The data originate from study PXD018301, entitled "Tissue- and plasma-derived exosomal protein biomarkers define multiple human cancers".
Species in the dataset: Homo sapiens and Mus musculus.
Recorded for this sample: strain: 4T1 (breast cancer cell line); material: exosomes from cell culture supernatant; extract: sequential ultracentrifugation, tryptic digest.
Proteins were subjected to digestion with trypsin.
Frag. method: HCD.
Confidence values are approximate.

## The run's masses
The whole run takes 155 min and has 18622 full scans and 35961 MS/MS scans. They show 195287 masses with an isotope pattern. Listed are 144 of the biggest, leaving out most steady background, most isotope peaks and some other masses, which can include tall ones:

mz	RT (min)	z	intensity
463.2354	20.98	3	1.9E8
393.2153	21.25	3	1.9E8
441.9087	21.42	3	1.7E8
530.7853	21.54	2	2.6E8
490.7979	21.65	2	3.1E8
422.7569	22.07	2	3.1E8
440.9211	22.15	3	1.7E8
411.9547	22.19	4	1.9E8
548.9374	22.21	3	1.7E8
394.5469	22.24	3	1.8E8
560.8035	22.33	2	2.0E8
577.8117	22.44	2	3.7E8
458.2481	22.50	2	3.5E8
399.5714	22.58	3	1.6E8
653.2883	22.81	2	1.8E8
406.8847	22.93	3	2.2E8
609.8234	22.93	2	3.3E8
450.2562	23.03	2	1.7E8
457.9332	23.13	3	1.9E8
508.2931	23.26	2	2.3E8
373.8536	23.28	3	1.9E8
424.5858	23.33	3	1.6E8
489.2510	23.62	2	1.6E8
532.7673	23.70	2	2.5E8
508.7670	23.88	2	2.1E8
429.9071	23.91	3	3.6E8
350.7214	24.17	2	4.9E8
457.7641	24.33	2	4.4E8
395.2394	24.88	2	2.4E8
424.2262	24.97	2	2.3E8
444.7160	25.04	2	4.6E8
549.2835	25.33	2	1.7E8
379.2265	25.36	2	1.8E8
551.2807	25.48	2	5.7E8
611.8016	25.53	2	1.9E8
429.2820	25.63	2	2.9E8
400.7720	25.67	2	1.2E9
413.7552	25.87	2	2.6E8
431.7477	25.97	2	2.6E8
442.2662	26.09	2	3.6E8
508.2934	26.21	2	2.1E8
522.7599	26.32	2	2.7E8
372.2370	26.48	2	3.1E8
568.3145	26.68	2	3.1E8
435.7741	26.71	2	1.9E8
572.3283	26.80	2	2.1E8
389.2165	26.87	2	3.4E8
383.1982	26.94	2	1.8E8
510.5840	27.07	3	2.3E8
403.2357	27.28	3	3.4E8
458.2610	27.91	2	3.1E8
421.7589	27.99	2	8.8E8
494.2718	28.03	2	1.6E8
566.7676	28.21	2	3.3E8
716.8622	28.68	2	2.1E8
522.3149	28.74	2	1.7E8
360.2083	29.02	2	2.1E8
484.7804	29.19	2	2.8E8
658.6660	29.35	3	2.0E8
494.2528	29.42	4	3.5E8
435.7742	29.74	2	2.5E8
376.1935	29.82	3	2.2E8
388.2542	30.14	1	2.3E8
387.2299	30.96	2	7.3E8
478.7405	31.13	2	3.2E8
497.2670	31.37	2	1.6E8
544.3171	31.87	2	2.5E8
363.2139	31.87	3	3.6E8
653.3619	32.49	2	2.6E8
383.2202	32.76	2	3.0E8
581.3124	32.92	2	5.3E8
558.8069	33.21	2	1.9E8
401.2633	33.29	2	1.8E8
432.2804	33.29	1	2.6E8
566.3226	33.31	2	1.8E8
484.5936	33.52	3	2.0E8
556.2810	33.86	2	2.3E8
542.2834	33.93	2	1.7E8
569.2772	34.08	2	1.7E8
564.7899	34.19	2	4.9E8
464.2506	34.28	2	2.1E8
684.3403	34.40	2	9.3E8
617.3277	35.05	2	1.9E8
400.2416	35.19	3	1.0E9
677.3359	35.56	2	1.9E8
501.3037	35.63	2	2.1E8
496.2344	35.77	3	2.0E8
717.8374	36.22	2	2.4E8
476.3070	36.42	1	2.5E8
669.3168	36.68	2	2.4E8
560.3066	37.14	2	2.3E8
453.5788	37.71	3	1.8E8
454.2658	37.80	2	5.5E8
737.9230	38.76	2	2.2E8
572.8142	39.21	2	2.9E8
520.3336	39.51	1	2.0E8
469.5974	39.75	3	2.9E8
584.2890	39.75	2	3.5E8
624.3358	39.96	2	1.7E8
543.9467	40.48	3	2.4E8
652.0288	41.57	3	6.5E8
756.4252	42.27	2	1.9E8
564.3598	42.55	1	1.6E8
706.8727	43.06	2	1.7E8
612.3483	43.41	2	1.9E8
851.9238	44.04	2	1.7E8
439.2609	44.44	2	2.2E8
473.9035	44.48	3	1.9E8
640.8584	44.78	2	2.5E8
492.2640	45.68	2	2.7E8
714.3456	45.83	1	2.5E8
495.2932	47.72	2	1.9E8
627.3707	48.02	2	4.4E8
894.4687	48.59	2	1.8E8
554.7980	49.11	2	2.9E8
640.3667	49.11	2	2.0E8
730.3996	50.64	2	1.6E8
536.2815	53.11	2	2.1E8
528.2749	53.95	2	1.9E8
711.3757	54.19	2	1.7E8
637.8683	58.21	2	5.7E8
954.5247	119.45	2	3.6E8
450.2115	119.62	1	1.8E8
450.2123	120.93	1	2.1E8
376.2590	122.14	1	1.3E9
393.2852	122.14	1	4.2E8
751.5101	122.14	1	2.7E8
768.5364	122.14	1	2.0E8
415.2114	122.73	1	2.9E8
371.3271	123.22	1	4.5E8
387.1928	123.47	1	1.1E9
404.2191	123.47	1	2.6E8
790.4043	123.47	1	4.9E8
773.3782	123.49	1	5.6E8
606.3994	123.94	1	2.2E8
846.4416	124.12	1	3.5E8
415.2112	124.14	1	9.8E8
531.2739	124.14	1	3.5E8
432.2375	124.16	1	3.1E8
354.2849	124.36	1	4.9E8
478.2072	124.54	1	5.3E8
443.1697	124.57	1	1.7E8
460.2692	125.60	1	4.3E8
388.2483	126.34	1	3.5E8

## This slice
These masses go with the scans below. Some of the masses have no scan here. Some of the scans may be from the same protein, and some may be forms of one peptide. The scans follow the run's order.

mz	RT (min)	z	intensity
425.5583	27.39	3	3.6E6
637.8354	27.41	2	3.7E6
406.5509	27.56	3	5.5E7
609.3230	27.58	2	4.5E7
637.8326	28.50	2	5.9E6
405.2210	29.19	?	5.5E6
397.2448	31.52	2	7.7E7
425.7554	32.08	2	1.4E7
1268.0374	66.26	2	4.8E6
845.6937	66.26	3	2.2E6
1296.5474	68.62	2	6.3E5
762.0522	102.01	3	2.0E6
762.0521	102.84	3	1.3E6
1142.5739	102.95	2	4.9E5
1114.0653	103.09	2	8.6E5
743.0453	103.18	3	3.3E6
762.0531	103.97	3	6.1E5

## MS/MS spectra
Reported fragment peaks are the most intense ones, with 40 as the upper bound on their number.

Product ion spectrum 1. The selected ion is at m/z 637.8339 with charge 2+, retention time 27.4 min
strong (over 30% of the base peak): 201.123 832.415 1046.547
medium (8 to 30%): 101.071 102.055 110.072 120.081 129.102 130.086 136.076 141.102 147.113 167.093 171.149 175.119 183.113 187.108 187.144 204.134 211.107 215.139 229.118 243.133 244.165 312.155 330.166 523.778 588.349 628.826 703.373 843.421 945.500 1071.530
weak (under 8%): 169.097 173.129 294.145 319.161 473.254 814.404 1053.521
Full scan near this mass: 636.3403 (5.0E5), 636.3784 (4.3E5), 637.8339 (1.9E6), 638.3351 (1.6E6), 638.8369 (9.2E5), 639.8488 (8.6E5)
Matches:
1. EVTLEDRLDK(+57.02) 60%
2. EVTLEDRLD(+57.02)K 15%
3. anything else 25%
The doubt is over which residue is modified.
Protein: Complement C3 (C3, Q2UVX4, Bos taurus), a common contaminant, if the peptide is right
Fragment matches (top candidate): 102.06 (a1), 187.11 (y1-NH3), 187.14 (int(TL-CO)), 201.12 (a2), 204.13 (y1), 211.11 (b2-H2O), 215.14 (int(TL)), 229.12 (b2), 243.13 (int(LE)), 312.16 (b3-H2O), 319.16 (y2), 330.17 (b3), 473.25 (y7 2+), 523.78 (y8 2+), 588.35 (y4), 628.83 (p-H2O 2+), 703.37 (y5), 814.40 (y6-H2O), 832.42 (y6), 843.42 (b7), 945.50 (y7), 1046.55 (y8), 1053.52 (b9-H2O), 1071.53 (b9)

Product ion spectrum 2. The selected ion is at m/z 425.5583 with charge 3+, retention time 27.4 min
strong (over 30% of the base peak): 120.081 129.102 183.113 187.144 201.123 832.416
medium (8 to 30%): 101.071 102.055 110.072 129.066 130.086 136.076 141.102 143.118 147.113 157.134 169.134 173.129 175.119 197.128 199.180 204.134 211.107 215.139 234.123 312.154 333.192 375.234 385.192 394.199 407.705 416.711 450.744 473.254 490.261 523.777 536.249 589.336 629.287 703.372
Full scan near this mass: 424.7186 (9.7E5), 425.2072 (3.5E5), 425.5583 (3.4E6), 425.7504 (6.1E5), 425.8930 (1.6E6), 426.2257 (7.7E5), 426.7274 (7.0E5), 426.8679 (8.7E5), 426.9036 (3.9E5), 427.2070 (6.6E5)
Matches:
1. EVTLED(+57.02)RLDK 35%
2. EVTLEDRLD(+57.02)K 35%
3. anything else 30%
The doubt is over which residue is modified.
Protein: Complement C3 (C3, Q2UVX4, Bos taurus), a common contaminant, if the peptide is right
Fragment matches (top candidate): 102.06 (a1), 129.10 (y1-H2O), 130.09 (y1-NH3), 147.11 (y1), 201.12 (a2), 211.11 (b2-H2O), 312.15 (b3-H2O), 407.71 (y6-H2O 2+), 416.71 (y6 2+), 473.25 (y7 2+), 523.78 (y8 2+), 703.37 (y5), 832.42 (y6)

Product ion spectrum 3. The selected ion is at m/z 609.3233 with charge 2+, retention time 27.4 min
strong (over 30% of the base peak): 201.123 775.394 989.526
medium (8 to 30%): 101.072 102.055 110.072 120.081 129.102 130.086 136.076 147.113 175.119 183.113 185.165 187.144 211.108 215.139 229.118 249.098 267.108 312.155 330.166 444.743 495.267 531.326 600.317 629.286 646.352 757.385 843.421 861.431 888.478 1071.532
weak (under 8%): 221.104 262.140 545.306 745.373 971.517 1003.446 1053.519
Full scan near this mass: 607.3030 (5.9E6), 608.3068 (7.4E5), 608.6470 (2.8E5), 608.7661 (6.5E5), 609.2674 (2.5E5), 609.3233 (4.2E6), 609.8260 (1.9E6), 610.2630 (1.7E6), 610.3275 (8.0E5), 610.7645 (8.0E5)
Matches:
1. EVTLEDRLDK 99%
Protein: Complement C3 (C3, Q2UVX4, Bos taurus), a common contaminant
Fragment matches: 102.06 (a1), 129.10 (y1-H2O), 130.09 (y1-NH3), 147.11 (y1), 187.14 (int(TL-CO)), 201.12 (a2), 211.11 (b2-H2O), 215.14 (int(TL)), 229.12 (b2), 262.14 (y2), 312.16 (b3-H2O), 330.17 (b3), 444.74 (y7 2+), 495.27 (y8 2+), 531.33 (y4), 600.32 (p-H2O 2+), 646.35 (y5), 757.39 (y6-H2O), 775.39 (y6), 843.42 (b7), 888.48 (y7), 971.52 (y8-H2O), 989.53 (y8), 1053.52 (b9-H2O), 1071.53 (b9)

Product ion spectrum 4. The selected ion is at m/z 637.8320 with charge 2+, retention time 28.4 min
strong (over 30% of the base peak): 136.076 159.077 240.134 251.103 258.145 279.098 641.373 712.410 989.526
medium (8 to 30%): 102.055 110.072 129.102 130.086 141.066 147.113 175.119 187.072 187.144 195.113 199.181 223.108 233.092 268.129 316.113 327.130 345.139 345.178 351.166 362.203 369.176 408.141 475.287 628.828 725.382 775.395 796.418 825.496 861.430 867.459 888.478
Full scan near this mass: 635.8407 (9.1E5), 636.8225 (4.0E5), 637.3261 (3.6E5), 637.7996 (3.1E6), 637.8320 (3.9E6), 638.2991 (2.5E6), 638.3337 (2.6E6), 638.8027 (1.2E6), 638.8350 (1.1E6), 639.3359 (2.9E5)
Against scan 3, this peptide measures about 57.02 Da heavier. Shared peaks include scan 3's y1, y6, y7 and y8.
Matches:
1. E(+57.02)VTLEDRLDK 55%
2. (+57.02)-EVTLEDRLDK 30%
3. anything else 15%
The doubt is over which residue is modified.
Protein: Complement C3 (C3, Q2UVX4, Bos taurus), a common contaminant
Fragment matches (top candidate): 102.06 (immonium E), 129.10 (y1-H2O), 130.09 (y1-NH3), 147.11 (y1), 159.08 (a1), 258.15 (a2), 268.13 (b2-H2O), 369.18 (b3-H2O), 628.83 (p-H2O 2+), 775.40 (y6), 888.48 (y7), 989.53 (y8)

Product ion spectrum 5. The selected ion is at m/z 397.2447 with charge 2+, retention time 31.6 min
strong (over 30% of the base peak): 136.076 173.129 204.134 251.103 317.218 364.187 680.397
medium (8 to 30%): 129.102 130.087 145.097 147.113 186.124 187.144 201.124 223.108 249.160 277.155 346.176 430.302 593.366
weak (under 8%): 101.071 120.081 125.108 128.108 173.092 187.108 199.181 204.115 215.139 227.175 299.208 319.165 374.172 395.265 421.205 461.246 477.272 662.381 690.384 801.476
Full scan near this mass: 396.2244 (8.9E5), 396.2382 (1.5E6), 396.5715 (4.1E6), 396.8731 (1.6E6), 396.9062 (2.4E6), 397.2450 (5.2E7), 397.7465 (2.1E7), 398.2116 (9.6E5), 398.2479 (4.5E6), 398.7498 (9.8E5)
Matches:
1. ISYIIGK 50%
2. LSYIIGK 50%
The sequence fits with Ile and with Leu.
Protein: Complement C3 (C3, Q2UVX4, Bos taurus), a common contaminant
Fragment matches (top candidate): 129.10 (y1-H2O), 130.09 (y1-NH3), 136.08 (immonium Y), 147.11 (y1), 173.13 (a2), 186.12 (y2-H2O), 187.11 (y2-NH3), 199.18 (int(II-CO)), 201.12 (b2), 204.13 (y2), 223.11 (int(SY-CO)), 227.18 (int(II)), 249.16 (int(YI-CO)), 251.10 (int(SY)), 277.16 (int(YI)), 299.21 (y3-H2O), 317.22 (y3), 346.18 (b3-H2O), 364.19 (b3), 430.30 (y4), 477.27 (b4), 593.37 (y5), 662.38 (y6-H2O), 680.40 (y6)

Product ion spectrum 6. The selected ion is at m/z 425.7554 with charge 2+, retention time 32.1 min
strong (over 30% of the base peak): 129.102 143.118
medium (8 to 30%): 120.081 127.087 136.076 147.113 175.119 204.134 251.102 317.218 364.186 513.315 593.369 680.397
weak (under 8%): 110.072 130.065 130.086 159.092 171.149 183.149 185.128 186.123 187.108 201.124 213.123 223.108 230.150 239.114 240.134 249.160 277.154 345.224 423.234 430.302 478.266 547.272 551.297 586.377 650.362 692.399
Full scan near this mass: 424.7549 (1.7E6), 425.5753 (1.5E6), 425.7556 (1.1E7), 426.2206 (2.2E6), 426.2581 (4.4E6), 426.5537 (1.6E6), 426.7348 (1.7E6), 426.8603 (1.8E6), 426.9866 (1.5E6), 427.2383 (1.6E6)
Matches:
1. (+57.02)-ISYIIGK 65%
2. (+57.02)-LSYIIGK 20%
The sequence fits with Ile and with Leu.
Protein: Complement C3 (C3, Q2UVX4, Bos taurus), a common contaminant
Fragment matches (top candidate): 129.10 (y1-H2O), 130.09 (y1-NH3), 136.08 (immonium Y), 143.12 (a1), 147.11 (y1), 186.12 (y2-H2O), 187.11 (y2-NH3), 204.13 (y2), 223.11 (int(SY-CO)), 230.15 (a2), 240.13 (b2-H2O), 249.16 (int(YI-CO)), 251.10 (int(SY)), 277.15 (int(YI)), 317.22 (y3), 364.19 (int(SYI)), 430.30 (y4), 593.37 (y5), 680.40 (y6)

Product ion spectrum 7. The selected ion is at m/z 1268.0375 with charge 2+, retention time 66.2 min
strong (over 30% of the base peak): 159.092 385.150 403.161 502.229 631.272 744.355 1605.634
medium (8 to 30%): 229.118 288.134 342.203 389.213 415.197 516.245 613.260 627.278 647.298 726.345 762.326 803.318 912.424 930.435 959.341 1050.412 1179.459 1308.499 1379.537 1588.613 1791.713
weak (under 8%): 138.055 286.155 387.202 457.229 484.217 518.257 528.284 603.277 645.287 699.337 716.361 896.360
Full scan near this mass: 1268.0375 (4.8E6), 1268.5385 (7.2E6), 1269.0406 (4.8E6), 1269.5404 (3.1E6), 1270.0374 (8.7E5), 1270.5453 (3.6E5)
Matches:
1. DTWVELWPEAEEC(+57.02)QDEENQK 99%
Protein: Complement C3 (C3, Q2UVX4, Bos taurus), a common contaminant
Fragment matches: 159.09 (immonium W), 229.12 (int(VE)), 286.16 (int(WV)), 288.13 (int(TW)), 342.20 (int(VEL)), 385.15 (b3-H2O), 387.20 (int(TWV)), 389.21 (y3), 403.16 (b3), 415.20 (int(WVE)), 484.22 (b4-H2O), 502.23 (b4), 516.25 (int(TWVE)), 518.26 (y4), 528.28 (int(WVEL)), 603.28 (a5), 613.26 (b5-H2O), 631.27 (b5), 647.30 (y5), 716.36 (a6), 726.35 (b6-H2O), 744.36 (b6), 762.33 (y6), 803.32 (y13 2+), 896.36 (y14 2+), 912.42 (b7-H2O), 930.44 (b7), 1050.41 (y8), 1179.46 (y9), 1308.50 (y10), 1379.54 (y11), 1588.61 (y13-NH3), 1605.63 (y13), 1791.71 (y14)

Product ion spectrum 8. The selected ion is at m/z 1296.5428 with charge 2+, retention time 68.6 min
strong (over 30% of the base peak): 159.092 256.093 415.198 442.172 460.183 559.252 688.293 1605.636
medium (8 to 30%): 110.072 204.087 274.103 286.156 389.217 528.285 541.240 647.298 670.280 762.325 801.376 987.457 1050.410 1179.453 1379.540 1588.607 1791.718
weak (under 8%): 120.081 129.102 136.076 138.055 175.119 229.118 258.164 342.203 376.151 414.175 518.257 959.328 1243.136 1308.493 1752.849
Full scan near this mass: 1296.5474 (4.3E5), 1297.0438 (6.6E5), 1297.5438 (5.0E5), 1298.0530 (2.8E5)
Compared with scan 7, the neutral mass is about 57.01 Da heavier. Recurring here: that scan's y5, y6, y8, y9, y10, y11, y13 and y14. Shifted by that mass: that scan's b3 to 460.18, b4 to 559.25, b5 to 688.29, b6 to 801.38, b7 to 987.46.
Matches:
1. (+57.02)-DTWVELWPEAEEC(+57.02)QDEENQK 70%
2. anything else 30%
Protein: Complement C3 (C3, Q2UVX4, Bos taurus), a common contaminant, if the peptide is right
Fragment matches: 129.10 (y1-H2O), 159.09 (immonium W), 229.12 (int(VE)), 256.09 (b2-H2O), 274.10 (b2), 286.16 (int(WV)), 342.20 (int(VEL)), 389.22 (y3), 415.20 (int(WVE)), 442.17 (b3-H2O), 460.18 (b3), 518.26 (y4), 528.29 (int(WVEL)), 541.24 (b4-H2O), 559.25 (b4), 647.30 (y5), 670.28 (b5-H2O), 688.29 (b5), 762.33 (y6), 801.38 (b6), 987.46 (b7), 1050.41 (y8), 1179.45 (y9), 1308.49 (y10), 1379.54 (y11), 1588.61 (y13-NH3), 1605.64 (y13), 1791.72 (y14)

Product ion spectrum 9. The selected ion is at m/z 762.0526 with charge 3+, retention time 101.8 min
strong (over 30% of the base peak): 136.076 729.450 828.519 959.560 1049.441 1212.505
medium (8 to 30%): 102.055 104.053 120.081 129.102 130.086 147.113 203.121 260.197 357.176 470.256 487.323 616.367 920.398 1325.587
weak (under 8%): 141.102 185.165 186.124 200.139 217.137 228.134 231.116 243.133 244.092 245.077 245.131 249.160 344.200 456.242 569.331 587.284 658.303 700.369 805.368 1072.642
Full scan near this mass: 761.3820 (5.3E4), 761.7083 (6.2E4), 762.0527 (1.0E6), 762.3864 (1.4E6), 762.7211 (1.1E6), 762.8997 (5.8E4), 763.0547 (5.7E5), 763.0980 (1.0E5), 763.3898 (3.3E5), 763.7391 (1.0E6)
Matches:
1. (+57.02)-KLEDDFDEYIMVIENIIK 35%
2. K(+57.02)LEDDFDEYIMVIENIIK 25%
3. KLE(+57.02)DDFDEYIMVIENIIK 10%
4. KLED(+57.02)DFDEYIMVIENIIK 10%
5. anything else 20%
The doubt is over which residue is modified.
Protein: Complement C3 (C3, Q2UVX4, Bos taurus), a common contaminant, if the peptide is right
Fragment matches (top candidate): 102.06 (immonium E), 104.05 (immonium M), 120.08 (immonium F), 129.10 (y1-H2O), 130.09 (y1-NH3), 136.08 (immonium Y), 141.10 (b2-H2O 2+), 147.11 (y1), 186.12 (b1), 200.14 (int(NI-CO)), 203.12 (int(MV-CO)), 217.14 (int(IM-CO)), 228.13 (int(NI)), 231.12 (int(MV)), 243.13 (int(LE)), 244.09 (int(EN)), 245.08 (int(ED)), 245.13 (int(IM)), 260.20 (y2), 344.20 (int(IMV)), 357.18 (int(IEN)), 456.24 (int(VIEN)), 487.32 (y4), 616.37 (y5), 658.30 (b5), 729.45 (y6), 805.37 (b6), 828.52 (y7), 920.40 (b7), 959.56 (y8), 1049.44 (b8), 1072.64 (y9), 1212.51 (b9), 1325.59 (b10)

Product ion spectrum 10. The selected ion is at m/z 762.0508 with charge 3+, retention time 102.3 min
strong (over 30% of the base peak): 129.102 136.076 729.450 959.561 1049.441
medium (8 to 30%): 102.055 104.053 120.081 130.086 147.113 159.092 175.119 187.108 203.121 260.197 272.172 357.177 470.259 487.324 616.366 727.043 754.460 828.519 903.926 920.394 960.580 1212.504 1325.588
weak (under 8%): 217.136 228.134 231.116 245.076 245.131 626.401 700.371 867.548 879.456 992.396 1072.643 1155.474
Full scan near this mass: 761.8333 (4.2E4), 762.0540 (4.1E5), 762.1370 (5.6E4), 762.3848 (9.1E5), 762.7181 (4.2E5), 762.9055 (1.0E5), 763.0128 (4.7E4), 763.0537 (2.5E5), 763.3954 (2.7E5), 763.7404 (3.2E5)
Matches:
1. KLE(+57.02)DDFDEYIMVIENIIK 15%
2. KLEDDFD(+57.02)EYIMVIENIIK 15%
3. KLED(+57.02)DFDEYIMVIENIIK 15%
4. KLEDD(+57.02)FDEYIMVIENIIK 15%
5. anything else 40%
The doubt is over which residue is modified.
Protein: Complement C3 (C3, Q2UVX4, Bos taurus), a common contaminant, if the peptide is right
Fragment matches (top candidate): 102.06 (immonium E), 104.05 (immonium M), 120.08 (immonium F), 129.10 (y1-H2O), 130.09 (y1-NH3), 136.08 (immonium Y), 147.11 (y1), 203.12 (int(MV-CO)), 217.14 (int(IM-CO)), 228.13 (int(NI)), 231.12 (int(MV)), 245.08 (int(DE)), 245.13 (int(IM)), 260.20 (y2), 357.18 (int(IEN)), 470.26 (int(IENI)), 487.32 (y4), 616.37 (y5), 729.45 (y6), 828.52 (y7), 920.39 (b7), 959.56 (y8), 1049.44 (b8), 1072.64 (y9), 1212.50 (b9), 1325.59 (b10)

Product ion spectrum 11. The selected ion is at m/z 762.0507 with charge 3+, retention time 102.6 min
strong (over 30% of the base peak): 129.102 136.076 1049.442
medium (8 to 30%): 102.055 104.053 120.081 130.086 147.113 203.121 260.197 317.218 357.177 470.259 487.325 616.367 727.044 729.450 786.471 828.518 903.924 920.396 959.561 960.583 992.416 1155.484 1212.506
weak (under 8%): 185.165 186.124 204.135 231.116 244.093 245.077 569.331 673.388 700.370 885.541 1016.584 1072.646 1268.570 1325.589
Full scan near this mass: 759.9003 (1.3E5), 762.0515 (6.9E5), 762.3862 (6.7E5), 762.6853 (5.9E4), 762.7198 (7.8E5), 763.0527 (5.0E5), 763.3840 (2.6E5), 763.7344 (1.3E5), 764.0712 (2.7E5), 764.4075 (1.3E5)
Matches:
1. (+57.02)-KLEDDFDEYIMVIENIIK 30%
2. K(+57.02)LEDDFDEYIMVIENIIK 20%
3. KLE(+57.02)DDFDEYIMVIENIIK 5%
4. KLEDDFD(+57.02)EYIMVIENIIK 5%
5. anything else 40%
The doubt is over which residue is modified.
Protein: Complement C3 (C3, Q2UVX4, Bos taurus), a common contaminant, if the peptide is right
Fragment matches (top candidate): 102.06 (immonium E), 104.05 (immonium M), 120.08 (immonium F), 129.10 (y1-H2O), 130.09 (y1-NH3), 136.08 (immonium Y), 147.11 (y1), 186.12 (b1), 203.12 (int(MV-CO)), 231.12 (int(MV)), 244.09 (int(EN)), 245.08 (int(ED)), 260.20 (y2), 357.18 (int(IEN)), 470.26 (int(IENI)), 487.33 (y4), 616.37 (y5), 729.45 (y6), 828.52 (y7), 920.40 (b7), 959.56 (y8), 1049.44 (b8), 1072.65 (y9), 1212.51 (b9), 1325.59 (b10)

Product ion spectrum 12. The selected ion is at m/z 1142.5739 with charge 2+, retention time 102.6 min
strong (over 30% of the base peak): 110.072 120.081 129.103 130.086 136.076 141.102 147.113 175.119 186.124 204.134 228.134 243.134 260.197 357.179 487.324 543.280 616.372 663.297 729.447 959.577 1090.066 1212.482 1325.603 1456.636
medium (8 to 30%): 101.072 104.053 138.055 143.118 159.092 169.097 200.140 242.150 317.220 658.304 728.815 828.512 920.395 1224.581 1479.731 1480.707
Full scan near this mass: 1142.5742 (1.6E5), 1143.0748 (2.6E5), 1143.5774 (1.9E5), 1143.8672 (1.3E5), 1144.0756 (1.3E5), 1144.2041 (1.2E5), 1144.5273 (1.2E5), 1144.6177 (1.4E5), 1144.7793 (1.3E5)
Matches:
1. K(+57.02)LEDDFDEYIMVIENIIK 65%
2. (+57.02)-KLEDDFDEYIMVIENIIK 10%
3. KLE(+57.02)DDFDEYIMVIENIIK 5%
4. KLED(+57.02)DFDEYIMVIENIIK 5%
5. anything else 15%
The doubt is over which residue is modified.
Protein: Complement C3 (C3, Q2UVX4, Bos taurus), a common contaminant
Fragment matches (top candidate): 104.05 (immonium M), 120.08 (immonium F), 129.10 (y1-H2O), 130.09 (y1-NH3), 136.08 (immonium Y), 147.11 (y1), 200.14 (int(NI-CO)), 228.13 (int(NI)), 243.13 (int(LE)), 260.20 (y2), 357.18 (int(IEN)), 487.32 (y4), 543.28 (b4), 616.37 (y5), 658.30 (b5), 663.30 (b10 2+), 728.82 (b11 2+), 729.45 (y6), 828.51 (y7), 920.40 (b7), 959.58 (y8), 1212.48 (b9), 1325.60 (b10), 1456.64 (b11)

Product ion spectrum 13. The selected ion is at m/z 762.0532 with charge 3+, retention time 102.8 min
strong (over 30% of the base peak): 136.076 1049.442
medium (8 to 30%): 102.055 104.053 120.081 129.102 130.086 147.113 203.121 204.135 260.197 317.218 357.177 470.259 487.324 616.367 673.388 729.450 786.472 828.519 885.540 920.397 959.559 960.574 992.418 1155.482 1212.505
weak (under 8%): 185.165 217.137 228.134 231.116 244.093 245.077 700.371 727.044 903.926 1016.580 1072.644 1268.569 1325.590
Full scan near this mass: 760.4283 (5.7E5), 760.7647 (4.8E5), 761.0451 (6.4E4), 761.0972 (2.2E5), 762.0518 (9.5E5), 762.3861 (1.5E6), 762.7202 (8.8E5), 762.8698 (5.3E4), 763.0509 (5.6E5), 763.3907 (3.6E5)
Matches:
1. KLE(+57.02)DDFDEYIMVIENIIK 15%
2. KLEDDFD(+57.02)EYIMVIENIIK 15%
3. KLED(+57.02)DFDEYIMVIENIIK 15%
4. KLEDD(+57.02)FDEYIMVIENIIK 15%
5. anything else 40%
The doubt is over which residue is modified.
Protein: Complement C3 (C3, Q2UVX4, Bos taurus), a common contaminant, if the peptide is right
Fragment matches (top candidate): 102.06 (immonium E), 104.05 (immonium M), 120.08 (immonium F), 129.10 (y1-H2O), 130.09 (y1-NH3), 136.08 (immonium Y), 147.11 (y1), 203.12 (int(MV-CO)), 228.13 (int(NI)), 231.12 (int(MV)), 244.09 (int(EN)), 245.08 (int(DE)), 260.20 (y2), 357.18 (int(IEN)), 470.26 (int(IENI)), 487.32 (y4), 616.37 (y5), 729.45 (y6), 828.52 (y7), 920.40 (b7), 959.56 (y8), 1049.44 (b8), 1072.64 (y9), 1212.51 (b9), 1325.59 (b10)

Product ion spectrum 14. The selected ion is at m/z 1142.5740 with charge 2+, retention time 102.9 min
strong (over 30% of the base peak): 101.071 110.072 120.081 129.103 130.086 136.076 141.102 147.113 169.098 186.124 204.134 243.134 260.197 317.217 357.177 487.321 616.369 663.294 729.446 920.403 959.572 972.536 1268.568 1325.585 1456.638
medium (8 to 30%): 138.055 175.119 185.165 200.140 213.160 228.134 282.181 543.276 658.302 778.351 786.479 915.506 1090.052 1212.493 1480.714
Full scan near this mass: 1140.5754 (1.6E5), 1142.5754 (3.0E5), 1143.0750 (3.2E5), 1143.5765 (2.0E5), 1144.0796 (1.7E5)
Matches:
1. K(+57.02)LEDDFDEYIMVIENIIK 70%
2. KLE(+57.02)DDFDEYIMVIENIIK 5%
3. (+57.02)-KLEDDFDEYIMVIENIIK 5%
4. KLED(+57.02)DFDEYIMVIENIIK 5%
The doubt is over which residue is modified.
Protein: Complement C3 (C3, Q2UVX4, Bos taurus), a common contaminant
Fragment matches (top candidate): 120.08 (immonium F), 129.10 (y1-H2O), 130.09 (y1-NH3), 136.08 (immonium Y), 147.11 (y1), 185.17 (int(VI-CO)), 200.14 (int(NI-CO)), 213.16 (int(VI)), 228.13 (int(NI)), 243.13 (int(LE)), 260.20 (y2), 282.18 (b2-NH3), 357.18 (int(IEN)), 487.32 (y4), 543.28 (b4), 616.37 (y5), 658.30 (b5), 663.29 (b10 2+), 729.45 (y6), 778.35 (b12 2+), 920.40 (b7), 959.57 (y8), 1212.49 (b9), 1325.59 (b10), 1456.64 (b11)

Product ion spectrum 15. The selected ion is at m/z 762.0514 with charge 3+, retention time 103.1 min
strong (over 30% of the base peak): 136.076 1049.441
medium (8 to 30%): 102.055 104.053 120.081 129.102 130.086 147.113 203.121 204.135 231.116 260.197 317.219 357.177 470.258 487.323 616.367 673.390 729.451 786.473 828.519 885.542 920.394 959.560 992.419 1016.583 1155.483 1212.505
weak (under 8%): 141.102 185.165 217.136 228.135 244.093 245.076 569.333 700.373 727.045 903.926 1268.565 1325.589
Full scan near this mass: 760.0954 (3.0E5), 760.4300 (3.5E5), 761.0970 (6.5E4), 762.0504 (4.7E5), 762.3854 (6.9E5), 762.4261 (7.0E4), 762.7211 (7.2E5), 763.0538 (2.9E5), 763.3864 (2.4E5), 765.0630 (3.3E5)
Matches:
1. KLE(+57.02)DDFDEYIMVIENIIK 15%
2. KLEDDFD(+57.02)EYIMVIENIIK 15%
3. KLED(+57.02)DFDEYIMVIENIIK 15%
4. KLEDD(+57.02)FDEYIMVIENIIK 15%
5. anything else 40%
The doubt is over which residue is modified.
Protein: Complement C3 (C3, Q2UVX4, Bos taurus), a common contaminant, if the peptide is right
Fragment matches (top candidate): 102.06 (immonium E), 104.05 (immonium M), 120.08 (immonium F), 129.10 (y1-H2O), 130.09 (y1-NH3), 136.08 (immonium Y), 147.11 (y1), 203.12 (int(MV-CO)), 228.14 (int(NI)), 231.12 (int(MV)), 244.09 (int(EN)), 245.08 (int(DE)), 260.20 (y2), 357.18 (int(IEN)), 470.26 (int(IENI)), 487.32 (y4), 616.37 (y5), 729.45 (y6), 828.52 (y7), 920.39 (b7), 959.56 (y8), 1049.44 (b8), 1212.51 (b9), 1325.59 (b10)

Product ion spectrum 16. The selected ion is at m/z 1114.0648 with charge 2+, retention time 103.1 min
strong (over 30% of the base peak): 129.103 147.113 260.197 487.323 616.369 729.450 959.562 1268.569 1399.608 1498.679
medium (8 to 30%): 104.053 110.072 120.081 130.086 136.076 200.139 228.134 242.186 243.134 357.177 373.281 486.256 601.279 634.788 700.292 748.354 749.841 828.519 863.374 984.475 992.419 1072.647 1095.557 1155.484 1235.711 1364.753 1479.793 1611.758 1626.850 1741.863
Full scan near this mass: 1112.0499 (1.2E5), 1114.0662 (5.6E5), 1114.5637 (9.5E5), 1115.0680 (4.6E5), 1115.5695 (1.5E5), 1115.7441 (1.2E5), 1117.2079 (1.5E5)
Matches:
1. KLEDDFDEYIMVIENIIK 99%
Protein: Complement C3 (C3, Q2UVX4, Bos taurus), a common contaminant
Fragment matches: 104.05 (immonium M), 120.08 (immonium F), 129.10 (y1-H2O), 130.09 (y1-NH3), 136.08 (immonium Y), 147.11 (y1), 200.14 (int(NI-CO)), 228.13 (int(NI)), 242.19 (b2), 243.13 (int(LE)), 260.20 (y2), 357.18 (int(IEN)), 373.28 (y3), 486.26 (b4), 487.32 (y4), 601.28 (b5), 616.37 (y5), 634.79 (b10 2+), 729.45 (y6), 748.35 (b6), 749.84 (b12 2+), 828.52 (y7), 863.37 (b7), 959.56 (y8), 984.48 (b16 2+), 992.42 (b8), 1072.65 (y9), 1155.48 (b9), 1235.71 (y10), 1268.57 (b10), 1364.75 (y11), 1399.61 (b11), 1479.79 (y12), 1498.68 (b12), 1611.76 (b13), 1626.85 (y13), 1741.86 (y14)

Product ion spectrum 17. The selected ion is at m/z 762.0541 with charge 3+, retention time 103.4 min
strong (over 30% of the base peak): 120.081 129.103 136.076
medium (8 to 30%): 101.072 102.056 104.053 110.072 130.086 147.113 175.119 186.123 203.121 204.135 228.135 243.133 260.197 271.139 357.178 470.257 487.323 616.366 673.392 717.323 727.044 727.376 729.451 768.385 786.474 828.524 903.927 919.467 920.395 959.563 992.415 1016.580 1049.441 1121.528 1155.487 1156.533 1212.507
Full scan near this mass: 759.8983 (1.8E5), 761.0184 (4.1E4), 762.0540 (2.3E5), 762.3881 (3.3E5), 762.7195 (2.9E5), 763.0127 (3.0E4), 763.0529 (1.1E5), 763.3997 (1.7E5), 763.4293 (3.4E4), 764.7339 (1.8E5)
Matches:
1. (+57.02)-KLEDDFDEYIMVIENIIK 30%
2. K(+57.02)LEDDFDEYIMVIENIIK 10%
3. KLE(+57.02)DDFDEYIMVIENIIK 10%
4. KLEDDFD(+57.02)EYIMVIENIIK 10%
5. anything else 40%
The doubt is over which residue is modified.
Protein: Complement C3 (C3, Q2UVX4, Bos taurus), a common contaminant, if the peptide is right
Fragment matches (top candidate): 102.06 (immonium E), 104.05 (immonium M), 120.08 (immonium F), 129.10 (y1-H2O), 130.09 (y1-NH3), 136.08 (immonium Y), 147.11 (y1), 186.12 (b1), 228.14 (int(NI)), 243.13 (int(LE)), 260.20 (y2), 357.18 (int(IEN)), 487.32 (y4), 616.37 (y5), 729.45 (y6), 828.52 (y7), 920.40 (b7), 959.56 (y8), 1049.44 (b8), 1212.51 (b9)

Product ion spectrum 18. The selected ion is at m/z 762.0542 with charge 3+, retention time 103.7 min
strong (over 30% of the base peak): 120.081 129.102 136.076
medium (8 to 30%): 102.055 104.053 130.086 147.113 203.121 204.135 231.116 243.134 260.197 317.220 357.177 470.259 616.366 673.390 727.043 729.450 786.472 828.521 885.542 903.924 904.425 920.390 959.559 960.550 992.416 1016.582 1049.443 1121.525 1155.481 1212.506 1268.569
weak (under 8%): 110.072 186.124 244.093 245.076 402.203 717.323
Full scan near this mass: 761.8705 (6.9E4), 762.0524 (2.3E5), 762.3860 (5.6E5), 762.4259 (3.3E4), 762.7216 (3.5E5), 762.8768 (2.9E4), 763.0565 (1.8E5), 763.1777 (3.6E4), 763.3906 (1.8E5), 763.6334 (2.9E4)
Matches: none found

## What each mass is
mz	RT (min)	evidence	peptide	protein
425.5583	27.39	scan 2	EVTLED(+57.02)RLDK (only a guess)	C3 of Bos taurus, a contaminant, if the peptide is right
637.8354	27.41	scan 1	EVTLEDRLDK(+57.02) (uncertain)	C3 of Bos taurus, a contaminant, if the peptide is right
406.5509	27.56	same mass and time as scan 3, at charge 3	EVTLEDRLDK	C3 of Bos taurus, a contaminant
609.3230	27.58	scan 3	EVTLEDRLDK	C3 of Bos taurus, a contaminant
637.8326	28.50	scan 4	E(+57.02)VTLEDRLDK (site uncertain)	C3 of Bos taurus, a contaminant
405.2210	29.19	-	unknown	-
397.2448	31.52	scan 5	ISYIIGK (I or L uncertain)	C3 of Bos taurus, a contaminant
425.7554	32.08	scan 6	(+57.02)-ISYIIGK (I or L uncertain)	C3 of Bos taurus, a contaminant
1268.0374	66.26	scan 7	DTWVELWPEAEEC(+57.02)QDEENQK	C3 of Bos taurus, a contaminant
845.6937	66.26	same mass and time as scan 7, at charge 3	DTWVELWPEAEEC(+57.02)QDEENQK	C3 of Bos taurus, a contaminant
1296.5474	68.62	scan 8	(+57.02)-DTWVELWPEAEEC(+57.02)QDEENQK (uncertain)	C3 of Bos taurus, a contaminant, if the peptide is right
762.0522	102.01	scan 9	(+57.02)-KLEDDFDEYIMVIENIIK (only a guess)	C3 of Bos taurus, a contaminant, if the peptide is right
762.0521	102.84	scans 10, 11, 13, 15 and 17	(+57.02)-KLEDDFDEYIMVIENIIK (only a guess)	C3 of Bos taurus, a contaminant, if the peptide is right
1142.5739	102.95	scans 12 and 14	K(+57.02)LEDDFDEYIMVIENIIK (site uncertain)	C3 of Bos taurus, a contaminant
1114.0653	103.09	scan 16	KLEDDFDEYIMVIENIIK	C3 of Bos taurus, a contaminant
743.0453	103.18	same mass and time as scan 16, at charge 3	KLEDDFDEYIMVIENIIK	C3 of Bos taurus, a contaminant
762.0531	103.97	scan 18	unknown	-

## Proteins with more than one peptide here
- Scans 3, 4, 5, 6, 7, 12, 14 and 16: 4 peptides of Complement C3 (C3, Q2UVX4, Bos taurus), a common contaminant. These scans cover residues 1524-1533, 1551-1568 and 1616-1642 of its 1661 residues. Scans 1, 2, 8, 9, 10, 11, 13, 15 and 17 may belong here too.